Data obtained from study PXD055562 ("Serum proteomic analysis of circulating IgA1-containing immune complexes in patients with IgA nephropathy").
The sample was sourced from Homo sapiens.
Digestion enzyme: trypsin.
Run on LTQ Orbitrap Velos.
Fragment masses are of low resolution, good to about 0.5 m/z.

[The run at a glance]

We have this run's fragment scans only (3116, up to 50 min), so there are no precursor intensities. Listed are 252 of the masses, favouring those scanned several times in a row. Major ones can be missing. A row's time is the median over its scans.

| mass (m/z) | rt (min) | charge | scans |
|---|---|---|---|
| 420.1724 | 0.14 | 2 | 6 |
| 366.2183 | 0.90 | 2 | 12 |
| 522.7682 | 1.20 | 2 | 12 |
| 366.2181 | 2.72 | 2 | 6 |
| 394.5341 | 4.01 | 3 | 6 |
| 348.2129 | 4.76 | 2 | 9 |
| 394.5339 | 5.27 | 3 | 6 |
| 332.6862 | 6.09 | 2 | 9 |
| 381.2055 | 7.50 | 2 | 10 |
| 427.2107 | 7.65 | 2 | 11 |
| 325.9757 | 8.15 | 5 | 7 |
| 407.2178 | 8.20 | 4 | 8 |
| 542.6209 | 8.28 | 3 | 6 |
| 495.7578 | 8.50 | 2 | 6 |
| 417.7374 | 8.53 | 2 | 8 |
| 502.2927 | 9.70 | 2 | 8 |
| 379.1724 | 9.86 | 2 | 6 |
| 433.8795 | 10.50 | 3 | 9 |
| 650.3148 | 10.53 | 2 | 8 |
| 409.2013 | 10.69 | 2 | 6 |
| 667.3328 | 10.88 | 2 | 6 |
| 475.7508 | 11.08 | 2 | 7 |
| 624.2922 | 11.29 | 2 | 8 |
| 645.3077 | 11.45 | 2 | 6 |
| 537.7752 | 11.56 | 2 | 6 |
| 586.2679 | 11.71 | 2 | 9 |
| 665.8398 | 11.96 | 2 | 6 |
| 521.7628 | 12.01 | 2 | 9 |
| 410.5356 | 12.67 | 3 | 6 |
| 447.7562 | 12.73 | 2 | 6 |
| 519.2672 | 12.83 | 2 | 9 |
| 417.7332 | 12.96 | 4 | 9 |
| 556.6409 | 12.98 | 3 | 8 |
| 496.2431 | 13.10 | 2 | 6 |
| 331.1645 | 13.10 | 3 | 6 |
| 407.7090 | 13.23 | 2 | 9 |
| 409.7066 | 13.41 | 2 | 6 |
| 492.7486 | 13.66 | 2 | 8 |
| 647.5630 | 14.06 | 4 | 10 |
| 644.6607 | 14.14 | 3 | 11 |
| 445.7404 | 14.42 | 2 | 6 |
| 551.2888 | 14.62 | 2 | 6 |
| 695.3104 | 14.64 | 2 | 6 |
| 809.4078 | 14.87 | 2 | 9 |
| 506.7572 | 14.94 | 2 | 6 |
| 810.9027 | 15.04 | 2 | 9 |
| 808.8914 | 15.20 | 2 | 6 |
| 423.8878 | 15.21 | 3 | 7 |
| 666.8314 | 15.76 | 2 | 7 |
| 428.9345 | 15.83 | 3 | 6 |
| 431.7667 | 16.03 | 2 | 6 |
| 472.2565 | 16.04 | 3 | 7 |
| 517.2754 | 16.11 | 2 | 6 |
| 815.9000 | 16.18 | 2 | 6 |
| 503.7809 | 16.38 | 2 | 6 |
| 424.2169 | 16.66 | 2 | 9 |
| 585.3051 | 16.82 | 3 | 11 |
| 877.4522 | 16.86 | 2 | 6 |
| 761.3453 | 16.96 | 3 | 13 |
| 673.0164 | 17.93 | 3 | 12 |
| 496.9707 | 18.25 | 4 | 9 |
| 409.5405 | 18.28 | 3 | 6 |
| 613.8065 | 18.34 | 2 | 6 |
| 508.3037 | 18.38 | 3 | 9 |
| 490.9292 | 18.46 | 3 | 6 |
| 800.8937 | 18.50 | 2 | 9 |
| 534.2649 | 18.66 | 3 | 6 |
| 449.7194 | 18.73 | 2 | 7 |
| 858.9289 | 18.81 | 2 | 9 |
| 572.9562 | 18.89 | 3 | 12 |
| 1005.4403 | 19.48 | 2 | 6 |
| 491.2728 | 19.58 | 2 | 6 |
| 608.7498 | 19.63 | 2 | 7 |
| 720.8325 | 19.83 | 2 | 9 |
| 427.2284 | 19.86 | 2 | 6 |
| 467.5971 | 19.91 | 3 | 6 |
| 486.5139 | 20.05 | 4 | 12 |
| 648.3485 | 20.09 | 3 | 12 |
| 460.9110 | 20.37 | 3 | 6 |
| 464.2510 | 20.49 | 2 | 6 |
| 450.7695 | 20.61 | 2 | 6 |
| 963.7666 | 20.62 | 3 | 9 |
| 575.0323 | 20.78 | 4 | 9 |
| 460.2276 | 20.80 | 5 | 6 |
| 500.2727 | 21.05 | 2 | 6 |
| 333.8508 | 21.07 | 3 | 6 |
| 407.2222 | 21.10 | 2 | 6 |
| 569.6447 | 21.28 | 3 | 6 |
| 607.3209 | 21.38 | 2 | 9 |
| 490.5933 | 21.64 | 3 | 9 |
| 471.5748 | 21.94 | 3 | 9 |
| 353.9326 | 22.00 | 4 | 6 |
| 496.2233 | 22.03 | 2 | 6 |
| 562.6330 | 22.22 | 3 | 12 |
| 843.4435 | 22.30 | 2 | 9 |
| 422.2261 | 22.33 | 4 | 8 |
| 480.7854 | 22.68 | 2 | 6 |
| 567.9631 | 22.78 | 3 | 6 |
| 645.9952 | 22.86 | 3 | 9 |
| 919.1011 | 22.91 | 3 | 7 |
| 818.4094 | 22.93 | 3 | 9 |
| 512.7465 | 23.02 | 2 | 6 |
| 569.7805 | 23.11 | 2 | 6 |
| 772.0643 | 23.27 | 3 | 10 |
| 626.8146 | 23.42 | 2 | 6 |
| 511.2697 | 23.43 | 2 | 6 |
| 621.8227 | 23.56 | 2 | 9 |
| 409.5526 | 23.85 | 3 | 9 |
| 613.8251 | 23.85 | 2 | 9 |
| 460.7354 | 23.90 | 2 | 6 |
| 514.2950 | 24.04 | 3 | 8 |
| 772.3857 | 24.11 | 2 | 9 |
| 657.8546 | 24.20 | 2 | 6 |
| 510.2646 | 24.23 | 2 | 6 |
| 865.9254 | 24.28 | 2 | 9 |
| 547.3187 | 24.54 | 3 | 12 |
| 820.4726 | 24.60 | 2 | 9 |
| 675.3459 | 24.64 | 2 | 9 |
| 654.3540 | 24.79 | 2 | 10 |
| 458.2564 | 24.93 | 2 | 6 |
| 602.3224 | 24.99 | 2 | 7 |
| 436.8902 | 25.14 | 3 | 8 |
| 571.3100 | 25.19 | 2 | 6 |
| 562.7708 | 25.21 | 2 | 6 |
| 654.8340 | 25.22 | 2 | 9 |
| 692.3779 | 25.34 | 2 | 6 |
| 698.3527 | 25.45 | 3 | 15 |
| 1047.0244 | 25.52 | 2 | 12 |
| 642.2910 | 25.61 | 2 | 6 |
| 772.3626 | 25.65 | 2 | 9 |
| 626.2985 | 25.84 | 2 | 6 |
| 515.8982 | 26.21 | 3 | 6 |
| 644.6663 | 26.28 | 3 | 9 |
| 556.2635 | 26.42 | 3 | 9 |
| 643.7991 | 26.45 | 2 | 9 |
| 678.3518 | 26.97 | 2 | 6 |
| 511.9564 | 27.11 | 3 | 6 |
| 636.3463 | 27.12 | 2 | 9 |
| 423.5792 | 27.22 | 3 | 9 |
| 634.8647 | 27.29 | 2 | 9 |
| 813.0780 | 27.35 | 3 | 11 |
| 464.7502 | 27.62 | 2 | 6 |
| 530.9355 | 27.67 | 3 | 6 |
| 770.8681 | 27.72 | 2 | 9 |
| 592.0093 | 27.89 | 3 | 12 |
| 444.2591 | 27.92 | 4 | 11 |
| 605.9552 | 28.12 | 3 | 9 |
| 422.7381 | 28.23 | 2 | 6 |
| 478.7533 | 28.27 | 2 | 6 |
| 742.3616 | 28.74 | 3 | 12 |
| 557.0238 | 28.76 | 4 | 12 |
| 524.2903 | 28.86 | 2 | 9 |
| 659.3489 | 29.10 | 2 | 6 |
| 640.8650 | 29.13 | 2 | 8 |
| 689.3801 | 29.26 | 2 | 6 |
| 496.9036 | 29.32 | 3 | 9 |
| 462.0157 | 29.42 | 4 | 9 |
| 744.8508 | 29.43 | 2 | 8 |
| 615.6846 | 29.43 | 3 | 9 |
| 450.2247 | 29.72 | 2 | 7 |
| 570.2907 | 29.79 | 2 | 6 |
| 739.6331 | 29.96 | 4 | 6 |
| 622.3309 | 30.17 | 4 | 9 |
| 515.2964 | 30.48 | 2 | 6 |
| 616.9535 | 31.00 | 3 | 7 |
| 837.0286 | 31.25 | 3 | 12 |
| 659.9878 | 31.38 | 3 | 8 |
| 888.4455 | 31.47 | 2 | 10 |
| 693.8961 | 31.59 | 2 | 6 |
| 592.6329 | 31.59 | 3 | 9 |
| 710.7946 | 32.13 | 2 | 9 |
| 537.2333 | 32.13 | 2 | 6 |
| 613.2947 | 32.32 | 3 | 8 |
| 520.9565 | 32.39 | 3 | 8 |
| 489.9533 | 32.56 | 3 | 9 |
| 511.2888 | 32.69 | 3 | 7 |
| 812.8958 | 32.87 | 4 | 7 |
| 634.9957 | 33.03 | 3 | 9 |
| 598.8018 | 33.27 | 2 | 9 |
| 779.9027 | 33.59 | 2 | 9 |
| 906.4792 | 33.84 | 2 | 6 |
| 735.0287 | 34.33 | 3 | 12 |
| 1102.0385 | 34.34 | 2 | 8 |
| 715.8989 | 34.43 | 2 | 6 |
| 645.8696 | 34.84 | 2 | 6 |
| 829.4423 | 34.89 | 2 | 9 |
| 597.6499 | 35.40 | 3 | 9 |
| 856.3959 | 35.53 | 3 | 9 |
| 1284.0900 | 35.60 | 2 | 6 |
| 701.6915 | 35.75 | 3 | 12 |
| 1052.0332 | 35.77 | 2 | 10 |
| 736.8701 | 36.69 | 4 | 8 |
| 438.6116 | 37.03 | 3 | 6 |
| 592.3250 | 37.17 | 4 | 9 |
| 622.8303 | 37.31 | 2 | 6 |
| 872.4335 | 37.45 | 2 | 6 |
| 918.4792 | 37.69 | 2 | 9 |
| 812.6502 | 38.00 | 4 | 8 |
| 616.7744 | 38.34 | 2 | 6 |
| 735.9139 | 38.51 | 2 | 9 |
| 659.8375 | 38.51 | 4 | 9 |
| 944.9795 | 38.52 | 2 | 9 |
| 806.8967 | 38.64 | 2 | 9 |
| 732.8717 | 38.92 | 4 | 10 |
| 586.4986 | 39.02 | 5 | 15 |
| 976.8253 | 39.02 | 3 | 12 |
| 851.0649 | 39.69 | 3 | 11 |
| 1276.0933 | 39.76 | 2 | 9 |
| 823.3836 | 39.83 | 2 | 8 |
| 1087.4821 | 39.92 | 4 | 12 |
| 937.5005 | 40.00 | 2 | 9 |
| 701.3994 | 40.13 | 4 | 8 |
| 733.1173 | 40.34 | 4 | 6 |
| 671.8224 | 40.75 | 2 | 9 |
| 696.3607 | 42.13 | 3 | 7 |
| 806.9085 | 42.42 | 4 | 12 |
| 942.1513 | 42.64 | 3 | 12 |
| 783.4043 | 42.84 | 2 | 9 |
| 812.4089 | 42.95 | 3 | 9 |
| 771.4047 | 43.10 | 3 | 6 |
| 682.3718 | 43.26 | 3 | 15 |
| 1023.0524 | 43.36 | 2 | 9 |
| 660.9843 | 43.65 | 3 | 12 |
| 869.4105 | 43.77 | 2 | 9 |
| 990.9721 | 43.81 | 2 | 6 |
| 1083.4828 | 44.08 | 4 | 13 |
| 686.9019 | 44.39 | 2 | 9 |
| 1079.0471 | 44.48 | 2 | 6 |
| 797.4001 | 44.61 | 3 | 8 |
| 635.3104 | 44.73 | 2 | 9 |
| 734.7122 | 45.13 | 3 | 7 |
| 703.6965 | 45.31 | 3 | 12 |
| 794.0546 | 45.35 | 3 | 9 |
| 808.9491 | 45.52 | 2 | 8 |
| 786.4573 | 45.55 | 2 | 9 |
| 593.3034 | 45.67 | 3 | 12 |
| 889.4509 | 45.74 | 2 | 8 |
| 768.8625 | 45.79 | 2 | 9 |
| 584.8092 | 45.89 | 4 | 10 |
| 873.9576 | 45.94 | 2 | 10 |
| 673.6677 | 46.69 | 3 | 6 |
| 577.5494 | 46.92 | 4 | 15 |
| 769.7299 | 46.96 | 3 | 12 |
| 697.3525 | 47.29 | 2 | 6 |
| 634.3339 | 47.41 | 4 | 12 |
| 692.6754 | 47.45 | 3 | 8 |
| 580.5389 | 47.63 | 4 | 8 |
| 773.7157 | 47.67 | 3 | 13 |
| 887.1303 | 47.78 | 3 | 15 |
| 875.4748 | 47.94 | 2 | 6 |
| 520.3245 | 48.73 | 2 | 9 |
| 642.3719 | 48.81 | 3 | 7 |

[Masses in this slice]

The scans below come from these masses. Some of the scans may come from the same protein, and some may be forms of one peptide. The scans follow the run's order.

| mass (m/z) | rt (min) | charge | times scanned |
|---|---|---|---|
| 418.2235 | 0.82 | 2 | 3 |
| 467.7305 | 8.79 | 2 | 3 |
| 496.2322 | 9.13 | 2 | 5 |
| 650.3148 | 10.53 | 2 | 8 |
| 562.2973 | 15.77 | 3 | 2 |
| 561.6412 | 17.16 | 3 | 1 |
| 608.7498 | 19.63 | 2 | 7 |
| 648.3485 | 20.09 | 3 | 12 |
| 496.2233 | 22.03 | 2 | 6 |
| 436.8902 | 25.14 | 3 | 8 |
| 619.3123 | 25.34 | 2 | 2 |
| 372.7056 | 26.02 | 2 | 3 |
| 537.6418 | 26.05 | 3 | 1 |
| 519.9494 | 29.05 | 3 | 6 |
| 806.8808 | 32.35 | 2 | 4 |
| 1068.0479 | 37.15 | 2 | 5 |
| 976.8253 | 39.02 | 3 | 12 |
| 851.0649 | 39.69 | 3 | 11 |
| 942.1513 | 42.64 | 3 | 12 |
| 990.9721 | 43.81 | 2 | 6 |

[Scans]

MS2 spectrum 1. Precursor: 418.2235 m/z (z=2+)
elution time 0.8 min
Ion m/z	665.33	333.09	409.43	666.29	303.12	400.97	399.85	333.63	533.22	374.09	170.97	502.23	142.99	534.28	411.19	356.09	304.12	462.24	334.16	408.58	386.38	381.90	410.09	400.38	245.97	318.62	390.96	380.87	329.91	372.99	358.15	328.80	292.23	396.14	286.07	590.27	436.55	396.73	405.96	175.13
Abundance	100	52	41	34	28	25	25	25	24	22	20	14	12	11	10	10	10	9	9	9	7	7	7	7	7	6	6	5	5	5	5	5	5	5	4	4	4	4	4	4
Peak labels: 175.13 is y1 +R; 245.97 is y2 +A; 303.12 is y3 +G; 374.09 is y4 +A; 502.23 is y5 +Q; 665.33 is y6 +Y; 333.09 is y6 2+; 170.97 is b2 +AV; 334.16 is b3 +Y; 462.24 is b4 +Q; 533.22 is b5 +A; 590.27 is b6 +G; 286.07 is y3-NH3; 142.99 is a2; 409.43 is parent-H2O 2+; 534.28 is b5 isotope; 666.29 is y6 isotope
Match: AVYQAGAR
Conf.: very high, 99%
Lower-ranked matches: none

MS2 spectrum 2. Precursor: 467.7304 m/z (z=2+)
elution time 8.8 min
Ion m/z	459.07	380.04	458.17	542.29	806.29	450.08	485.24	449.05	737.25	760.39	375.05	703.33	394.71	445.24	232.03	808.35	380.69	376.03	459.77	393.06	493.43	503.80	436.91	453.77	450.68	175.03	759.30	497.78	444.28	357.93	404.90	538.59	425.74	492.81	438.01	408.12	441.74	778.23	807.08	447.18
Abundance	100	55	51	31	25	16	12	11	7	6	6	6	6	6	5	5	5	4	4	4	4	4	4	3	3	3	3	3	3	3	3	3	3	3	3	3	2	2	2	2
Peak labels: 232.03 is y2 +GR; 485.24 is y4 +RP; 542.29 is y5 +G; 393.06 is b4; 450.08 is b5 +G; 703.33 is b7 +RP; 375.05 is b4-H2O; 459.07 is parent-H2O 2+
Match: SSSMGRPGR
Conf.: moderate, 70%
Lower-ranked matches: SSSMGPRGR (very low, 20%)
These differ by one swap of neighbours.

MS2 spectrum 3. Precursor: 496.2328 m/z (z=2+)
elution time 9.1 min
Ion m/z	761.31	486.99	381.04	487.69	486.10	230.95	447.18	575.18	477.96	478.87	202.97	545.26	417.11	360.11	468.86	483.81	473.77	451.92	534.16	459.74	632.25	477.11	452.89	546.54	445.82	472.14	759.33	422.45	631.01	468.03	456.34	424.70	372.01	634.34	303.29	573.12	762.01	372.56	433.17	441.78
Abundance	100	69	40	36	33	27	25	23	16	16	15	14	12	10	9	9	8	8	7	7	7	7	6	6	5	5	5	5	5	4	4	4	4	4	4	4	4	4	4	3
Peak labels: 360.11 is y3 +GQR; 447.18 is y4 +S; 575.18 is y5 +Q; 761.31 is y6 +W; 381.04 is y6 2+; 445.82 is y7 2+ +E; 230.95 is b2 +TE; 417.11 is b3 +W; 545.26 is b4 +Q; 632.25 is b5 +S; 202.97 is a2; 486.99 is parent-H2O 2+
Match: TEWQSGQR
Conf.: very high, 99%
Lower-ranked matches: none

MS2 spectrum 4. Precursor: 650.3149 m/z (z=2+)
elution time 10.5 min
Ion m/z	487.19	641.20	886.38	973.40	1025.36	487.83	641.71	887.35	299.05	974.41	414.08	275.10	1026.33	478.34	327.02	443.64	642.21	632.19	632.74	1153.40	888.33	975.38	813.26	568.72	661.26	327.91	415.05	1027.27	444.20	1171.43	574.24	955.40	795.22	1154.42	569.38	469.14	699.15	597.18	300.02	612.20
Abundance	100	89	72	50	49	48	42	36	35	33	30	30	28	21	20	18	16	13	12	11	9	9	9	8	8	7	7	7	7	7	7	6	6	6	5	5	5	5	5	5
Peak labels: -
Match: no reliable match

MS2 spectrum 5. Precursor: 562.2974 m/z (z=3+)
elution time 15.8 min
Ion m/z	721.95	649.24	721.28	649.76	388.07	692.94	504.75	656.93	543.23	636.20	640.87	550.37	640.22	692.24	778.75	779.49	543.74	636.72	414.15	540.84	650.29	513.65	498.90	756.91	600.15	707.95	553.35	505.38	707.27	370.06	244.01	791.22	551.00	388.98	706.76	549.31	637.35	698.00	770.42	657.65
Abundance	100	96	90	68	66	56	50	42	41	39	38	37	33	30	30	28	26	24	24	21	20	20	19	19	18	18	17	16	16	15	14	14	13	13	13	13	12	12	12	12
Peak labels: 649.76 is y10 2+; 692.94 is y11 2+ +S; 649.24 is b11 2+; 504.75 is b13 3+ +IT; 778.75 is y6 or b7
Match: SNVSRYAEFKNITR
Conf.: high, 90%
Lower-ranked matches: none

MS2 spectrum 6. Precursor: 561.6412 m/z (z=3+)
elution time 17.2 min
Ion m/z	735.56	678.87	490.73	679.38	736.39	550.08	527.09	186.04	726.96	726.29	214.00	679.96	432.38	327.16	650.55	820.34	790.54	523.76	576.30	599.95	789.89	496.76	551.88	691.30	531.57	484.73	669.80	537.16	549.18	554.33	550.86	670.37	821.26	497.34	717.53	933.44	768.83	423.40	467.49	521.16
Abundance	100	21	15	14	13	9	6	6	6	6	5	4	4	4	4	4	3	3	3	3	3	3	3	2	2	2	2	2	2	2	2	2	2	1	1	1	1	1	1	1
Peak labels: 576.30 is y6; 691.30 is y7 +D; 820.34 is y8 +E; 933.44 is y9 +I; 599.95 is y11 2+ +HK; 650.55 is y12 2+ +T; 678.87 is y13 2+ +G; 735.56 is y14 2+ +L; 490.73 is y14 3+; 214.00 is b2 +NV; 327.16 is b3 +L; 432.38 is b8 2+; 496.76 is b9 2+ +E; 726.29 is y14-H2O 2+; 186.04 is a2; 821.26 is y8 isotope
Match: NVLGTHKIEDGTLASK
Conf.: very high, 99%
Lower-ranked matches: none

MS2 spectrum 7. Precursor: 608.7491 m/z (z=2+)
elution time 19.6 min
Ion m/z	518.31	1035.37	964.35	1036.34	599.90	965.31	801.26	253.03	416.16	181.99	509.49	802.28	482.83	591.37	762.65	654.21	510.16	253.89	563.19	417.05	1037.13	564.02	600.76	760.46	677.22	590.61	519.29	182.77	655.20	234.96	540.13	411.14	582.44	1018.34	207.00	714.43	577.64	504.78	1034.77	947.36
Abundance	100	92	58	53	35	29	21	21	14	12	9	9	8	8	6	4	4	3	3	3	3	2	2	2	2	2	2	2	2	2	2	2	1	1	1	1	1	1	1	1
Peak labels: -
Match: no reliable match

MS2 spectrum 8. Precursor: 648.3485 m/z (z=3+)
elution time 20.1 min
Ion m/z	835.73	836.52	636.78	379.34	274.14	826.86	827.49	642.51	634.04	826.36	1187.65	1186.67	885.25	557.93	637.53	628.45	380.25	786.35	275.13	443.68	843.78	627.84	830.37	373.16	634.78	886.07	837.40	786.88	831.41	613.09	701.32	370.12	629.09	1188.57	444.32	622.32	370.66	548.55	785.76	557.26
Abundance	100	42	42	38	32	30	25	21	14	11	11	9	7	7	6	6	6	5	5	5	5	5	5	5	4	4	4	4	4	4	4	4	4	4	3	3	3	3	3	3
Peak labels: -
Match: no confident match

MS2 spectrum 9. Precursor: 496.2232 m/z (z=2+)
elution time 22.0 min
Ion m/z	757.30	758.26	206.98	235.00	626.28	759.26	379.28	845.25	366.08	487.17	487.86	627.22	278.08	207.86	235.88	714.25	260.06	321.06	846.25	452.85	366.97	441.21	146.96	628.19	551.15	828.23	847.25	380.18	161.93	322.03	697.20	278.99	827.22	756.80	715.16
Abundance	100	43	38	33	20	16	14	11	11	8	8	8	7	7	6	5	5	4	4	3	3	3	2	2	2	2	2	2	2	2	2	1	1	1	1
Peak labels: 146.96 is y1 +K; 278.08 is y2 +M; 441.21 is y3 +Y; 626.28 is y5 +QG; 757.30 is y6 +M; 379.28 is y6 2+; 452.85 is y7 2+ +F; 235.00 is b2 +SF; 366.08 is b3 +M; 551.15 is b5 +QG; 714.25 is b6 +Y; 845.25 is b7 +M; 260.06 is y2-H2O; 697.20 is b6-NH3; 827.22 is b7-H2O; 828.23 is b7-NH3; 206.98 is a2; 487.17 is parent-H2O 2+; 487.86 is parent-NH3 2+; 366.97 is b3 isotope; 627.22 is y5 isotope; 715.16 is b6 isotope; 758.26 is y6 isotope; 846.25 is b7 isotope
Match: SFMQGYMK
Conf.: very high, 99%
Lower-ranked matches: none

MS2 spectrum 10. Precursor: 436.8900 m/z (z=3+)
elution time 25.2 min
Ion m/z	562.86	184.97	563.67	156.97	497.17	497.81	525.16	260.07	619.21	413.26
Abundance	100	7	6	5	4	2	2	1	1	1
Peak labels: 497.17 is y8 2+; 562.86 is y9 2+ +M; 184.97 is b2 +AL; 156.97 is a2
Match: ALMDETMKELK
Conf.: high, 90%
Lower-ranked matches: none

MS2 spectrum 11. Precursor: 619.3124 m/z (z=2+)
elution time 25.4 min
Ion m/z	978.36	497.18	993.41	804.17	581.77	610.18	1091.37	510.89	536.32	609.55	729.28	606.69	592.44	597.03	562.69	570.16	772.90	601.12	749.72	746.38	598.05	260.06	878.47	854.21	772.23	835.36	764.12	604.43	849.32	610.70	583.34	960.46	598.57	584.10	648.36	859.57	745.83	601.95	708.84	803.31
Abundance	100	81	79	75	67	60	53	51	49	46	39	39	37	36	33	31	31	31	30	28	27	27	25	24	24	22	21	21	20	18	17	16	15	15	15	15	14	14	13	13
Peak labels: 260.06 is y2 +LK; 648.36 is y5 +MKE; 878.47 is y7 +ET; 993.41 is y8 +D; 497.18 is y8 2+; 562.69 is y9 2+ +M; 849.32 is b7; 978.36 is b8 +E; 1091.37 is b9 +L; 960.46 is b8-H2O; 610.18 is parent-H2O 2+
Match: LMDETMKELK
Conf.: very high, 99%
Lower-ranked matches: none

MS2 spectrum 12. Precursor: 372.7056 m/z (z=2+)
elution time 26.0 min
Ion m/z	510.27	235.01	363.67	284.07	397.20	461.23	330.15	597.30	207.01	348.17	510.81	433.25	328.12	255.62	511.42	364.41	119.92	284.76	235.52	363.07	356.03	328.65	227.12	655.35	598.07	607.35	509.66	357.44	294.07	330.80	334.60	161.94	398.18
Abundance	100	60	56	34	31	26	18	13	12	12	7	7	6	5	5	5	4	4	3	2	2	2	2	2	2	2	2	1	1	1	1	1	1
Peak labels: 227.12 is y2 +HA; 284.07 is y3 +G; 397.20 is y4 +L; 510.27 is y5 +L; 255.62 is y5 2+; 597.30 is y6 +S; 235.01 is b2 +FS; 348.17 is b3 +L; 461.23 is b4 +L; 655.35 is b6 +GH; 328.12 is b6 2+; 330.15 is b3-H2O; 207.01 is a2; 433.25 is a4; 363.67 is parent-H2O 2+; 398.18 is y4 isotope
Match: FSLLGHA
Conf.: very high, 99%
Lower-ranked matches: none

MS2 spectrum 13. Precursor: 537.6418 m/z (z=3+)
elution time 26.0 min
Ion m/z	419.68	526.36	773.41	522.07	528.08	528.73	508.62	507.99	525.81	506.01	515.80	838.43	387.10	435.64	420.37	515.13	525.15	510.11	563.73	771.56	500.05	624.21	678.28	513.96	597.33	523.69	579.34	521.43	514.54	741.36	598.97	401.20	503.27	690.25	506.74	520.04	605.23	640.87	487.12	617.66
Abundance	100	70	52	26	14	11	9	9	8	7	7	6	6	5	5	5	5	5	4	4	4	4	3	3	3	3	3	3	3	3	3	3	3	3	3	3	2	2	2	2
Peak labels: 838.43 is y7; 419.68 is y7 2+; 773.41 is b7; 522.07 is b9 2+ +LR
Match: FTEKGPLLRHVASR
Conf.: very low, 30%
Lower-ranked matches: something else (moderate, 70%)

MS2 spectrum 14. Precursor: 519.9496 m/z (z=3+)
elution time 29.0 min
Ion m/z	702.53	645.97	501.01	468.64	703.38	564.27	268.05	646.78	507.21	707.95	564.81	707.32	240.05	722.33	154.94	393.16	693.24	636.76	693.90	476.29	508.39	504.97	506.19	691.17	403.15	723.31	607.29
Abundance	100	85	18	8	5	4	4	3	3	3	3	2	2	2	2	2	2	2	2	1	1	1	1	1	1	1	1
Peak labels: 393.16 is y3 +VFK; 607.29 is y5 +TI; 722.33 is y6 +D; 507.21 is y8 2+ +YK; 564.27 is y9 2+ +N; 645.97 is y10 2+ +Y; 702.53 is y11 2+ +I; 468.64 is y11 3+; 501.01 is y12 3+ +P; 154.94 is b2 +GP; 268.05 is b3 +I; 240.05 is a3; 723.31 is y6 isotope
Match: GPIYNYKDTIVFK
Conf.: very high, 99%
Lower-ranked matches: none

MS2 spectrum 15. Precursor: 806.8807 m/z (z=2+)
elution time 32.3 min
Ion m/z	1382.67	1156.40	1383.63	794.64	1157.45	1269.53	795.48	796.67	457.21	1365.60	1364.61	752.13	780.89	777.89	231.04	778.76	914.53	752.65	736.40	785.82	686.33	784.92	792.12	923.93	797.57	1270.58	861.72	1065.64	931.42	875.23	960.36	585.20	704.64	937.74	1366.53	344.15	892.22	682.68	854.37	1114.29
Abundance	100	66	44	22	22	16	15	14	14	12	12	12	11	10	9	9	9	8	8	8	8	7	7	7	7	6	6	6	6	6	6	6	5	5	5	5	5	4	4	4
Peak labels: 231.04 is y2 +PD; 686.33 is y6; 1156.40 is y11; 457.21 is b4; 1382.67 is b13; 1364.61 is b13-H2O; 1365.60 is b13-NH3; 1269.53 is y12 or b12; 1157.45 is y11 isotope; 1366.53 is b13-NH3 isotope; 1383.63 is b13 isotope
Match: TLEIPGNSDPNMIPD
Conf.: high, 85%
Lower-ranked matches: something else (very low, 15%)

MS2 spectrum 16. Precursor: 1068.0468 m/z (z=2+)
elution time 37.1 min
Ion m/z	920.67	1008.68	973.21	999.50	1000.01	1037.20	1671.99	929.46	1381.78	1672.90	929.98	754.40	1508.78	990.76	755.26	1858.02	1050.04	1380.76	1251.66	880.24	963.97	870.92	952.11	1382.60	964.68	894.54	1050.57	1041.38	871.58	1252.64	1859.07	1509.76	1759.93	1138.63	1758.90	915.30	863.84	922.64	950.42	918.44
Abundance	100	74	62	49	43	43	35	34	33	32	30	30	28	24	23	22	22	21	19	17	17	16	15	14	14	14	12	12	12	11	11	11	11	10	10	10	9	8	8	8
Peak labels: 1381.78 is y13; 754.40 is b6; 1138.63 is b10; 1251.66 is b11 +I; 1380.76 is b12 +E; 1508.78 is b13 +Q; 1671.99 is b14 +Y; 1758.90 is b15 +S; 1858.02 is b16 +V; 929.46 is b16 2+; 973.21 is b17 2+ +S; 1008.68 is b18 2+ +A; 1252.64 is b11 isotope; 1382.60 is y13 isotope; 1509.76 is b13 isotope; 1672.90 is b14 isotope; 1759.93 is b15 isotope; 1859.07 is b16 isotope
Match: LELELRPTGEIEQYSVSAT
Conf.: very high, 99%
Lower-ranked matches: none

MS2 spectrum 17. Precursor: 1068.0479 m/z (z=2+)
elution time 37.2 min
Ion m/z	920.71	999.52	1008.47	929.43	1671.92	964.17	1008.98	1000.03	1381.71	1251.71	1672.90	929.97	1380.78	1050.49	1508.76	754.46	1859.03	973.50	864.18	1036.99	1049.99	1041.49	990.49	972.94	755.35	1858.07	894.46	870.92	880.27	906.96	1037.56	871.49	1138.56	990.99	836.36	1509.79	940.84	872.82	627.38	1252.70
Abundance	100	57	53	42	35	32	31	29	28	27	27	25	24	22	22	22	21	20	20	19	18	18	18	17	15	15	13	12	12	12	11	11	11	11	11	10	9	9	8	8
The same precursor as scan 16 and at about the same time. Recurring here: scan 16's b11, b12, b13, b14, b16, b16 2+, b18 2+ and y13.
Peak labels: 627.38 is y6; 755.35 is y7 +Q; 1381.71 is y13; 754.46 is b6; 1138.56 is b10; 1251.71 is b11 +I; 1380.78 is b12 +E; 1508.76 is b13 +Q; 1671.92 is b14 +Y; 1858.07 is b16 +SV; 929.43 is b16 2+; 1008.47 is b18 2+ +SA; 920.71 is b16-H2O 2+; 964.17 is b17-H2O 2+; 999.52 is b18-H2O 2+; 1252.70 is b11 isotope; 1509.79 is b13 isotope; 1672.90 is b14 isotope; 1859.03 is b16 isotope
Match: LELELRPTGEIEQYSVSAT
Conf.: very high, 99%
Lower-ranked matches: none

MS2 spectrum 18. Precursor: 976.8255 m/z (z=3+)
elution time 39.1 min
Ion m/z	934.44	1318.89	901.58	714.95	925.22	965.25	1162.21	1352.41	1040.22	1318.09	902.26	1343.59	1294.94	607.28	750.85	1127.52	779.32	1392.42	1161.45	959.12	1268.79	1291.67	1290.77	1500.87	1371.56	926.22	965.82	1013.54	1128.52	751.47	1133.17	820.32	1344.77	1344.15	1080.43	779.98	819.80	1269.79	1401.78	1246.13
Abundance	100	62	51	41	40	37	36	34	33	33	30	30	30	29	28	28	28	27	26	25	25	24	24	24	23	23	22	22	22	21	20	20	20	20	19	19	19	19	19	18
Peak labels: 607.28 is y5; 1013.54 is y8 +YKD; 1127.52 is y9 +N; 1500.87 is y12 +PIY; 750.85 is y12 2+; 779.32 is y13 2+ +G; 925.22 is y16 2+ +SGF; 1133.17 is y20 2+; 1294.94 is y23 2+ +VSH; 1352.41 is y24 2+ +D; 934.44 is y25 3+ +P; 1080.43 is b10; 1371.56 is b13 +SGF; 714.95 is b14 2+ +G; 820.32 is b16 2+ +PI; 901.58 is b17 2+ +Y; 1161.45 is b21 2+; 1268.79 is b23 2+ +TI; 1318.09 is b24 2+ +V; 1040.22 is y18 2+ or b19 2+; 1128.52 is y9 isotope
Match: KPDVSHGEMVSGFGPIYNYKDTIVFK
Conf.: very high, 99%
Lower-ranked matches: none

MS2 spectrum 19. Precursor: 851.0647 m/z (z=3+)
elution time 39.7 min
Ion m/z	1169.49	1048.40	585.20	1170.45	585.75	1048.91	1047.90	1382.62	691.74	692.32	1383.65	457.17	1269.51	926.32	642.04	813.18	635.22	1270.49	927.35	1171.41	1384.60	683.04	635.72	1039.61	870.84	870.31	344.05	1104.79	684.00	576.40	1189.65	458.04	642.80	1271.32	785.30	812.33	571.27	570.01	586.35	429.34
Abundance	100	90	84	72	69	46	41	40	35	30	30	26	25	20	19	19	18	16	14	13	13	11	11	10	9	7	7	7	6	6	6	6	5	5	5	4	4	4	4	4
Relative to scan 15, the neutral mass is about 938.43 Da heavier. The peaks in common include that scan's b4 and b13. Shifted by that mass: that scan's y2 to 1169.49 (y10 here).
Peak labels: 785.30 is y6; 1169.49 is y10; 585.20 is y10 2+; 642.04 is y11 2+ +I; 813.18 is y14 2+ +PNM; 870.84 is y15 2+ +D; 1048.40 is y19 2+; 1104.79 is y20 2+ +I; 344.05 is b3 +TLE; 457.17 is b4 +I; 812.33 is b8; 570.01 is b11 2+ +DPN; 1269.51 is b12 +M; 635.22 is b12 2+; 1382.62 is b13 +I; 691.74 is b13 2+; 683.04 is b13-H2O 2+; 1048.91 is b20-H2O 2+; 458.04 is b4 isotope; 1170.45 is y10 isotope; 1270.49 is b12 isotope; 1383.65 is b13 isotope
Match: TLEIPGNSDPNMIPDGDFNSYVR
Conf.: high, 90%
Lower-ranked matches: none

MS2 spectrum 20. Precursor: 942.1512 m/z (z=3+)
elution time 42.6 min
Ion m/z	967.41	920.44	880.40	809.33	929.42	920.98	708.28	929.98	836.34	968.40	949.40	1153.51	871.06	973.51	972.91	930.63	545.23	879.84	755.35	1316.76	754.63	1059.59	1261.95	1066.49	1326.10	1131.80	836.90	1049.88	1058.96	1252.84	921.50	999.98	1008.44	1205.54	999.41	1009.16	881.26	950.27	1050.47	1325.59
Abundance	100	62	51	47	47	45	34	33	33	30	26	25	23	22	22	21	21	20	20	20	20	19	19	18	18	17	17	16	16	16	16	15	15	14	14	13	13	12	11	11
Compared with scan 16, the neutral mass is about 689.35 Da heavier. Recurring here: scan 16's b16 2+, b17 2+ and b18 2+.
Peak labels: 545.23 is y4; 708.28 is y5 +Y; 809.33 is y6 +T; 880.40 is y7 +A; 967.41 is y8 +S; 1066.49 is y9 +V; 1153.51 is y10 +S; 755.35 is b13 2+; 836.34 is b14 2+ +Y; 879.84 is b15 2+ +S; 929.42 is b16 2+ +V; 972.91 is b17 2+ +S; 1008.44 is b18 2+ +A; 1058.96 is b19 2+ +T; 1205.54 is b21 2+ +YE; 1261.95 is b22 2+ +L; 1326.10 is b23 2+ +Q; 949.40 is y8-H2O; 871.06 is b15-H2O 2+; 920.44 is b16-H2O 2+; 999.41 is b18-H2O 2+; 1050.47 is b19-NH3 2+ or b19-H2O 2+; 1316.76 is b23-H2O 2+ or y11; 881.26 is y7 isotope; 950.27 is y8-H2O isotope; 968.40 is y8 isotope
Match: LELELRPTGEIEQYSVSATYELQR
Conf.: very high, 99%
Lower-ranked matches: none

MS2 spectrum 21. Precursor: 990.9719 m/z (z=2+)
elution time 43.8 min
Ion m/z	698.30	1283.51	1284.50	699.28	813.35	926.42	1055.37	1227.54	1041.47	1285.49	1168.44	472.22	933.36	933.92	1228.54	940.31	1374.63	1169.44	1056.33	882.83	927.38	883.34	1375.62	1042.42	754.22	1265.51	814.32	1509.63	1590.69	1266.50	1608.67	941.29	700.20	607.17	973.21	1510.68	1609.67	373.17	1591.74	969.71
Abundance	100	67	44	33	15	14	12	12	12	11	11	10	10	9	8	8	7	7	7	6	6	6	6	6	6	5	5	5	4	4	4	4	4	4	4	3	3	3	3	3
Peak labels: 472.22 is y4; 698.30 is y6 +PE; 813.35 is y7 +D; 926.42 is y8 +L; 1041.47 is y9 +D; 1227.54 is y10 +W; 1374.63 is y11 +F; 933.36 is y15 2+; 607.17 is b5; 754.22 is b6 +F; 940.31 is b7 +W; 1055.37 is b8 +D; 1168.44 is b9 +L; 1283.51 is b10 +D; 1509.63 is b12 +PE; 1608.67 is b13 +V; 882.83 is b14 2+ +R; 1265.51 is b10-H2O; 699.28 is y6 isotope; 814.32 is y7 isotope; 927.38 is y8 isotope; 941.29 is b7 isotope; 1042.42 is y9 isotope; 1056.33 is b8 isotope; 1169.44 is b9 isotope; 1228.54 is y10 isotope; 1284.50 is b10 isotope; 1375.62 is y11 isotope; 1510.68 is b12 isotope; 1609.67 is b13 isotope
Match: DKFSEFWDLDPEVRPT
Conf.: very high, 99%
Lower-ranked matches: none

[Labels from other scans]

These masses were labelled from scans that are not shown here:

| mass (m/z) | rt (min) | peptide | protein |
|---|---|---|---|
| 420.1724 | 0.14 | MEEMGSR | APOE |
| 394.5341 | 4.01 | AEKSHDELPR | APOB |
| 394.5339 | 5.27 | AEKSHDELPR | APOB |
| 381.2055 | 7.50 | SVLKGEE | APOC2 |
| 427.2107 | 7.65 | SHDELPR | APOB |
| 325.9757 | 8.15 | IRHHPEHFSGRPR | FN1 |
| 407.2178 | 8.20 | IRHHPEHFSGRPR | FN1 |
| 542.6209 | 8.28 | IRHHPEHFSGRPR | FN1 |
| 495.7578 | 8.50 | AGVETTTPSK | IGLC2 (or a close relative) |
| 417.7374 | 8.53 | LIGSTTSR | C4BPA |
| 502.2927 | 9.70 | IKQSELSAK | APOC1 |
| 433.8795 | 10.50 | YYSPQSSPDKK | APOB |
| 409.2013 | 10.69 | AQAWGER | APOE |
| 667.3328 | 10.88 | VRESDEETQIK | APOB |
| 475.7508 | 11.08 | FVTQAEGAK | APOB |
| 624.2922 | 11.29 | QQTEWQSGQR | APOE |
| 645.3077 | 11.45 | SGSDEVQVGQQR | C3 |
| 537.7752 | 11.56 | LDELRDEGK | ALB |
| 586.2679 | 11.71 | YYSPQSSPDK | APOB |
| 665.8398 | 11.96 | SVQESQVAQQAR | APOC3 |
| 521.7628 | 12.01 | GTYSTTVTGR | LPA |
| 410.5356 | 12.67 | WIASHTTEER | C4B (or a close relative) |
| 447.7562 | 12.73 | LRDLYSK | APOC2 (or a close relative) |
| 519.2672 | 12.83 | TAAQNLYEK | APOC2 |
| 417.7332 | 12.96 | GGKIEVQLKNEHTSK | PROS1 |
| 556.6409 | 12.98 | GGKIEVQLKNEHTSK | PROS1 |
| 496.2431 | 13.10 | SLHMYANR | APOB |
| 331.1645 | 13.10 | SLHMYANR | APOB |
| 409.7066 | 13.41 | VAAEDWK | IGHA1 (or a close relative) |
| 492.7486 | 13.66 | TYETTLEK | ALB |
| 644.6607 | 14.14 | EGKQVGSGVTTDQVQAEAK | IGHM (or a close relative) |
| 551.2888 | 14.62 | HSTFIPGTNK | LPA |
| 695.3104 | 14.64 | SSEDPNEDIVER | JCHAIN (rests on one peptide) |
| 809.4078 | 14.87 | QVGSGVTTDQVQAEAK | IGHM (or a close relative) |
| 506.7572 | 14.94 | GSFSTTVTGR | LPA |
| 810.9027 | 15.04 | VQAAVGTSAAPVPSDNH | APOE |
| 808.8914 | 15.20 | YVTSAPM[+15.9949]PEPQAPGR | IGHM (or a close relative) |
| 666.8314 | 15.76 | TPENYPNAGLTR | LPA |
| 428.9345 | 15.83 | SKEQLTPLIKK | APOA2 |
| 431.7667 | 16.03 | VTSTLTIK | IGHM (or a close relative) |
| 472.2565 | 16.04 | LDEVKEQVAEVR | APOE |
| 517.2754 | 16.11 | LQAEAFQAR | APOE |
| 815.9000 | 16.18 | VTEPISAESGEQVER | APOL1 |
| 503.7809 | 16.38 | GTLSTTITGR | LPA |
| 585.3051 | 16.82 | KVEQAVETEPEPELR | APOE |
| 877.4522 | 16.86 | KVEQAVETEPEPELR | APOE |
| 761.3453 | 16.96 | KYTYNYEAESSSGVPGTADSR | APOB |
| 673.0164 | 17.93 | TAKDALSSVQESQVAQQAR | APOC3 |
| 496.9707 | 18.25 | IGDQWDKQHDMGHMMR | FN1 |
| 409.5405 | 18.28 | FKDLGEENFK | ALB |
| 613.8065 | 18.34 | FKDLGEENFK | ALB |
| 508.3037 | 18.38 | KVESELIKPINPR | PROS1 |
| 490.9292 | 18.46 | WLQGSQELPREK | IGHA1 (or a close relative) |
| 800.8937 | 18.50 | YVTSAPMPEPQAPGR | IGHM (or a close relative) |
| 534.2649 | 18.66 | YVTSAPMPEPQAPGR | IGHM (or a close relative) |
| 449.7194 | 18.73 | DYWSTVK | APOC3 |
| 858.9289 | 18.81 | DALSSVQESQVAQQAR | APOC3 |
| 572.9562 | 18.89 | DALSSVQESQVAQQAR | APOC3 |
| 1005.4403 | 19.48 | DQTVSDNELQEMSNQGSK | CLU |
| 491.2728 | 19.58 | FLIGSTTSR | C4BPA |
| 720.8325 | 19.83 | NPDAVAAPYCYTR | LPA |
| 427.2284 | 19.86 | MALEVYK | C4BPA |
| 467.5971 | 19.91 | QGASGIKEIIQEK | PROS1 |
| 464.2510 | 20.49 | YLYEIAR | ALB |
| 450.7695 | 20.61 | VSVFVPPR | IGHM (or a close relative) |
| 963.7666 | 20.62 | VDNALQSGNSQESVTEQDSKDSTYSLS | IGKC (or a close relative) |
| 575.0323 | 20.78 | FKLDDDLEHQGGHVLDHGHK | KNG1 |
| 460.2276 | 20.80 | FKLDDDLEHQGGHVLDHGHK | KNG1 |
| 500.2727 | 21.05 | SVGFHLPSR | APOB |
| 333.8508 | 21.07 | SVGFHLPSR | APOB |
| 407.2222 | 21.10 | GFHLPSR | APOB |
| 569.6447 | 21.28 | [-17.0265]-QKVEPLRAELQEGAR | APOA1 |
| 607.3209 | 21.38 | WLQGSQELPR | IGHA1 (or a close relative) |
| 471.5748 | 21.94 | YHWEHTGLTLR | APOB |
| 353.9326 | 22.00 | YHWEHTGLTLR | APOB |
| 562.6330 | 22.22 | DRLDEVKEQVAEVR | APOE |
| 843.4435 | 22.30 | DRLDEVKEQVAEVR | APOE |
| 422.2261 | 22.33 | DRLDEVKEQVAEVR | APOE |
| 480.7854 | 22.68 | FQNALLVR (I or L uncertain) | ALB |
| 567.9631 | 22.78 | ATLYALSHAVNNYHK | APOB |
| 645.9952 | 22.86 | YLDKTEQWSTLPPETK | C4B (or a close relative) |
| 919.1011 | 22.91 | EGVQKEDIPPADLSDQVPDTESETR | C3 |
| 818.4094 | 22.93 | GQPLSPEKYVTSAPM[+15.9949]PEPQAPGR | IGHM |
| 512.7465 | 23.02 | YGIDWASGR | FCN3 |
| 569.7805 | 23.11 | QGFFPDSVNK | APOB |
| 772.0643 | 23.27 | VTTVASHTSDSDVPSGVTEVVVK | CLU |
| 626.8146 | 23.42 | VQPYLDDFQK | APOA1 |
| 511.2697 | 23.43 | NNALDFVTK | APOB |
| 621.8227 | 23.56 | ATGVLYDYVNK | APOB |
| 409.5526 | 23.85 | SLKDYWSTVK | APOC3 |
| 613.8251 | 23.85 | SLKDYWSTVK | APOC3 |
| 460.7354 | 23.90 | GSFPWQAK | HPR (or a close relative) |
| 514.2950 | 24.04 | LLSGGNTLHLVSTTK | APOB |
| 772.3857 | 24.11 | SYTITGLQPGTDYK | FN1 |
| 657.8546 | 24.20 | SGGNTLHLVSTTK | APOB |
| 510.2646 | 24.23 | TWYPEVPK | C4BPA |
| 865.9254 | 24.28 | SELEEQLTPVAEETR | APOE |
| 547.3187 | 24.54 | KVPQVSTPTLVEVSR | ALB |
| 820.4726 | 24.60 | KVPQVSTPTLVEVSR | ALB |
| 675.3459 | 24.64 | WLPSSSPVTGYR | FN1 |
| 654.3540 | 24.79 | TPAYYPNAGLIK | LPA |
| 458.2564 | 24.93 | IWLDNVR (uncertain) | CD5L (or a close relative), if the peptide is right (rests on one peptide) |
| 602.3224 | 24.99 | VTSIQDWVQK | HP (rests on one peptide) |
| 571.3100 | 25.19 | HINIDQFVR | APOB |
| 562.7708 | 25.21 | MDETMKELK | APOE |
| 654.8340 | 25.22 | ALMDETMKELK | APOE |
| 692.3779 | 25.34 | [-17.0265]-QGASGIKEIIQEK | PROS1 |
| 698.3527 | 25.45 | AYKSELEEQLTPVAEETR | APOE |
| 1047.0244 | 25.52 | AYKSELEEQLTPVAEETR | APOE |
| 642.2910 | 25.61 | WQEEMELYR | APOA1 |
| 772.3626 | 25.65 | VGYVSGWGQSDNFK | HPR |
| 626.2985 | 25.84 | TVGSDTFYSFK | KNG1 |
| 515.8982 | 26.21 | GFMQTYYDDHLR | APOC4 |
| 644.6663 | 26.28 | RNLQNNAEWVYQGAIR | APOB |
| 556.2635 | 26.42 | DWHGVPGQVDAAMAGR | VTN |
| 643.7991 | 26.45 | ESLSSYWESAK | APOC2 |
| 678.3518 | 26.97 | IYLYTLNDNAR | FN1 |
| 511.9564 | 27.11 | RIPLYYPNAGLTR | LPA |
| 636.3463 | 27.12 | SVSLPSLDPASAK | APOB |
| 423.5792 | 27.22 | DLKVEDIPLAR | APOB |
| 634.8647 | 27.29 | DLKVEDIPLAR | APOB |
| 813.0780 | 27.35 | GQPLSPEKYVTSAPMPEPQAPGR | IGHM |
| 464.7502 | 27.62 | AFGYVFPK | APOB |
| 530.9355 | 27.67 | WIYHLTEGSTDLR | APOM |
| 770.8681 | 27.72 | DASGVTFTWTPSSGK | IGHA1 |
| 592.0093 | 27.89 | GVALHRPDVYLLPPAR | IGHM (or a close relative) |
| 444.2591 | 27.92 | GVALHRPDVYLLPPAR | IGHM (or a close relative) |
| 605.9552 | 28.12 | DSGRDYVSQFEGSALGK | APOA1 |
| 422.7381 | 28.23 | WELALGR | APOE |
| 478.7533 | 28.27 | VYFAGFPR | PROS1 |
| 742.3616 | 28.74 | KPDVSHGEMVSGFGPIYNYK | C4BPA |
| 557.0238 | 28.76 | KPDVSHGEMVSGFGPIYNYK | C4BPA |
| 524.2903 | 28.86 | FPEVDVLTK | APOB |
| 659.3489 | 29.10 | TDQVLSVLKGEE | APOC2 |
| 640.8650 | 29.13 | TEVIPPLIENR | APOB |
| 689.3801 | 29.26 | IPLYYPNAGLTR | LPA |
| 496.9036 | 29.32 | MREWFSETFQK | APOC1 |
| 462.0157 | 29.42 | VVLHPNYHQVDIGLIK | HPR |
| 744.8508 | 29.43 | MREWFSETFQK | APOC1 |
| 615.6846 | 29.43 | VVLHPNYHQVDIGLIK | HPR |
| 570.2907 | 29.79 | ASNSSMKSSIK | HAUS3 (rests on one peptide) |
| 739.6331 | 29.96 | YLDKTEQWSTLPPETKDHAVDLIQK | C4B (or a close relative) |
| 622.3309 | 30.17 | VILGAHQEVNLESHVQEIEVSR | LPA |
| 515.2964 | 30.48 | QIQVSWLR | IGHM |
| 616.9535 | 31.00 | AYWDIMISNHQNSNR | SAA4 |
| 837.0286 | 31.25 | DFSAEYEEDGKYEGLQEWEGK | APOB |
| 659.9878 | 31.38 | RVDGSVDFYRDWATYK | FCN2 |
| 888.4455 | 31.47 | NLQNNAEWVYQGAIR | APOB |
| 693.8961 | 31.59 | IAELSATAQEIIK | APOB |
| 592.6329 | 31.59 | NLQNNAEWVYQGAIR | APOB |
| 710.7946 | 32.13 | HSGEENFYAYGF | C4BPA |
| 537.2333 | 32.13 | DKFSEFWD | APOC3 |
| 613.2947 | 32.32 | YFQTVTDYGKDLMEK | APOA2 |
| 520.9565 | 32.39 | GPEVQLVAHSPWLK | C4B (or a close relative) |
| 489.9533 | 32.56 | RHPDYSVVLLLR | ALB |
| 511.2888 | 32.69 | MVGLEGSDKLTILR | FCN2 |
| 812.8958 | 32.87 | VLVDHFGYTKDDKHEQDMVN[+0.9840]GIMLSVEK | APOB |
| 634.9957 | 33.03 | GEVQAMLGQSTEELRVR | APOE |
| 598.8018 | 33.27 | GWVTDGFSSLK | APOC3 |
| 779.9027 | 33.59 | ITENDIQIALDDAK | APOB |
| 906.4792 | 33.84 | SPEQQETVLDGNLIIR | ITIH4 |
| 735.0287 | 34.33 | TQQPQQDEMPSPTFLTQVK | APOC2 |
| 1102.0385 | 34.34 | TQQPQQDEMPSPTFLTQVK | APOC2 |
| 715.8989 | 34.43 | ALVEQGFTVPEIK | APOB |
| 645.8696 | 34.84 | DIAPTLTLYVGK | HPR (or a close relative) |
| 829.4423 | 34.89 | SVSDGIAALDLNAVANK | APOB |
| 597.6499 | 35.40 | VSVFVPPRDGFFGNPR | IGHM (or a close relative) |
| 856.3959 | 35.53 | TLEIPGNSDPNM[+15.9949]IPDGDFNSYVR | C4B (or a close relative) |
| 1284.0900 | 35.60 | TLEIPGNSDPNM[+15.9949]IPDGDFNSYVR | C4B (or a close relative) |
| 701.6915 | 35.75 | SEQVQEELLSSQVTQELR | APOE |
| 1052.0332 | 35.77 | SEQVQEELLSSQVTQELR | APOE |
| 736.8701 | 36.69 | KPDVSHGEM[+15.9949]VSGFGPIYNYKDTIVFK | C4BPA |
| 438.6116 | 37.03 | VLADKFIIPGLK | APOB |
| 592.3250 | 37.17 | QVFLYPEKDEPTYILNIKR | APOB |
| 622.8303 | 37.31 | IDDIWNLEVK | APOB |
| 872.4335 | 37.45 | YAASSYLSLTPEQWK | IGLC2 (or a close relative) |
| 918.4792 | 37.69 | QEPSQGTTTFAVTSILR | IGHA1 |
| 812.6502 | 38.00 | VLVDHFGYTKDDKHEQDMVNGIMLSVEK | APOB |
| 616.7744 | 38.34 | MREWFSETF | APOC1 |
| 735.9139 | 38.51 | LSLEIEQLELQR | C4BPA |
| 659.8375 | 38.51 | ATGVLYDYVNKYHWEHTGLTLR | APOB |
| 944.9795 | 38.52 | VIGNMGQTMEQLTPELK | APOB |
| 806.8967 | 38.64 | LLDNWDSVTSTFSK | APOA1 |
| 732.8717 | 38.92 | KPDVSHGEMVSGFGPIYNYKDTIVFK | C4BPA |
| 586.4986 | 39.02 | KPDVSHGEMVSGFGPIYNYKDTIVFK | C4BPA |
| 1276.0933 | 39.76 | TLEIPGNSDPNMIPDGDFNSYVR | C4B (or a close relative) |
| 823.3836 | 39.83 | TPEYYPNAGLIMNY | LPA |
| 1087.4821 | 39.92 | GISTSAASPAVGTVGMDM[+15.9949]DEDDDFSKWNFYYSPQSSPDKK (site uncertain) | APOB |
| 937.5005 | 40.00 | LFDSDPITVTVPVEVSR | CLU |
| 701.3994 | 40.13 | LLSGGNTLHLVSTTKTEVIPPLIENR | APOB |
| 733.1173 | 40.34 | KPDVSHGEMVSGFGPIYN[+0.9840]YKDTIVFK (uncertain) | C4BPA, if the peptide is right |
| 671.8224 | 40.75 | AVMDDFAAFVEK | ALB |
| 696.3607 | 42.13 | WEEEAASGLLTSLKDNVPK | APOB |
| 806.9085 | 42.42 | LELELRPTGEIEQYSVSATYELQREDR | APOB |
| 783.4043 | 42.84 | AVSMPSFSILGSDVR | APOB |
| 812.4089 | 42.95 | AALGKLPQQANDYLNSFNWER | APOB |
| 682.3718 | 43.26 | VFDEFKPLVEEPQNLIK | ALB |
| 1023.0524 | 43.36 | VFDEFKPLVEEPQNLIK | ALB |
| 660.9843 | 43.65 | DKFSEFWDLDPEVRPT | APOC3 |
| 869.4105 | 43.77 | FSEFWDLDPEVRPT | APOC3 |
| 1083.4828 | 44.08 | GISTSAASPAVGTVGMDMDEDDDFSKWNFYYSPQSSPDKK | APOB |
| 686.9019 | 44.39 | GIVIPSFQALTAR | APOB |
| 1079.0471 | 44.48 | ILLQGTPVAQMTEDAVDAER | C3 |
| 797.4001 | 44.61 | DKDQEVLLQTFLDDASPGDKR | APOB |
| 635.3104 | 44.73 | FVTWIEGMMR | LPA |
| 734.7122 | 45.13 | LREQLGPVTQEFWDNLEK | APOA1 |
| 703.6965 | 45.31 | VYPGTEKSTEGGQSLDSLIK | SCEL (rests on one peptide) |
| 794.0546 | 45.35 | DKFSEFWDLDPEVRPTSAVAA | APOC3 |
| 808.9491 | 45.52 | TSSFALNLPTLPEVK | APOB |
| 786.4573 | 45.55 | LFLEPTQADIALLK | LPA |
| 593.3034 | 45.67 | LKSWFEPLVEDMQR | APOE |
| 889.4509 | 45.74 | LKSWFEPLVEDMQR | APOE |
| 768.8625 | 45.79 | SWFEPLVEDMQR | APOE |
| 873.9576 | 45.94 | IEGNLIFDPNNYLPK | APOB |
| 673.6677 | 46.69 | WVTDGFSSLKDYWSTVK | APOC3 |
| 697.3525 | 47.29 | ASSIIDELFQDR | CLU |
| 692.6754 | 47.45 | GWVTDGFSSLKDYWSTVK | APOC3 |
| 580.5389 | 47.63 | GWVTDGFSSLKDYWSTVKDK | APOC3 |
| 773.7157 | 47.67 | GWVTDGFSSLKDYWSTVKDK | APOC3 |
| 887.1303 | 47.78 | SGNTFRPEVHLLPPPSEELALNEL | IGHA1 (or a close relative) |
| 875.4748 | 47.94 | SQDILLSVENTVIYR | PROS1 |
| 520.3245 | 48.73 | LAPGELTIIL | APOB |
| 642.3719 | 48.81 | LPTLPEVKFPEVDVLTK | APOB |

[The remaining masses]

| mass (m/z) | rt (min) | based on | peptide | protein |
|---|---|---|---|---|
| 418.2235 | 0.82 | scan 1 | AVYQAGAR | APOE |
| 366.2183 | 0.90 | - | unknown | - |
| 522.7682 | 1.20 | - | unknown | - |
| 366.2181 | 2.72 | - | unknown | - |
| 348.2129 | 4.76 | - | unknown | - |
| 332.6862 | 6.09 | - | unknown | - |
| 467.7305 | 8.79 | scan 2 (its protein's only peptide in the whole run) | SSSMGRPGR (uncertain) | PSD3, if the peptide is right (rests on one peptide) |
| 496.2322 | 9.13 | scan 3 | TEWQSGQR | APOE |
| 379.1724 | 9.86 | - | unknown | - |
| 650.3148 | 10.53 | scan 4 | unknown | - |
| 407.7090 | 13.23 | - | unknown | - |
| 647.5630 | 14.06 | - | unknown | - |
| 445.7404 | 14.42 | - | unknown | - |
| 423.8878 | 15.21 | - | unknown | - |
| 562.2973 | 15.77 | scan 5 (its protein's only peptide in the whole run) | SNVSRYAEFKNITR | CHM (rests on one peptide) |
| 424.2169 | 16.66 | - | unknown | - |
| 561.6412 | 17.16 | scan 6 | NVLGTHKIEDGTLASK | APOB |
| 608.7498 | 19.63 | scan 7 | unknown | - |
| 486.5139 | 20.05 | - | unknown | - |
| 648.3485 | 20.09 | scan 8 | unknown | - |
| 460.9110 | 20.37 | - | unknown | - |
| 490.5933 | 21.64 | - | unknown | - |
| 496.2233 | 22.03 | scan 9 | SFMQGYMK | APOC3 |
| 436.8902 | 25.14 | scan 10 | ALMDETMKELK | APOE |
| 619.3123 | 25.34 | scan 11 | LMDETMKELK | APOE |
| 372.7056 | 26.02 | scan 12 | FSLLGHA | C4BPA |
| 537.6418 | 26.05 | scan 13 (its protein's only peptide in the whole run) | FTEKGPLLRHVASR (only a guess) | ZBTB48, if the peptide is right (rests on one peptide) |
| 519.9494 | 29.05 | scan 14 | GPIYNYKDTIVFK | C4BPA |
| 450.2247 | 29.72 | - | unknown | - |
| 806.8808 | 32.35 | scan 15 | TLEIPGNSDPNMIPD | C4B (or a close relative) |
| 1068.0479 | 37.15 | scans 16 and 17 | LELELRPTGEIEQYSVSAT | APOB |
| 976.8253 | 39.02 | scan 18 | KPDVSHGEMVSGFGPIYNYKDTIVFK | C4BPA |
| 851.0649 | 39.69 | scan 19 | TLEIPGNSDPNMIPDGDFNSYVR | C4B (or a close relative) |
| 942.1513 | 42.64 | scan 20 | LELELRPTGEIEQYSVSATYELQR | APOB |
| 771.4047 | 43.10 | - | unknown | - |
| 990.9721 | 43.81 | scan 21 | DKFSEFWDLDPEVRPT | APOC3 |
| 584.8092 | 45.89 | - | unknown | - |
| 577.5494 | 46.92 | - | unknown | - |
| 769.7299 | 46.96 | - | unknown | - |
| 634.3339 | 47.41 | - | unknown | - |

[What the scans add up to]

- Scans 1, 3, 10 and 11: 4 peptides of Apolipoprotein E (APOE, P02649). These scans cover residues 36-43, 80-90 and 178-185 of its 317 residues.
- Scans 6, 16, 17 and 20: 3 peptides of Apolipoprotein B-100 (APOB, P04114). These scans cover residues 1001-1024 and 3929-3944 of its 4563 residues.
- Scans 9 and 21: 2 peptides of Apolipoprotein C-III (APOC3, P02656). These scans cover residues 30-37 and 79-94 of its 99 residues.
- Scans 12, 14 and 18: 3 peptides of C4b-binding protein alpha chain (C4BPA, P04003). These scans cover residues 207-213 and 241-266 of its 597 residues.
- Scans 15 and 19: 2 peptides of Complement C4-B (C4B, P0C0L5). These scans cover residues 957-979 of its 1744 residues. Each could also come from a close relative.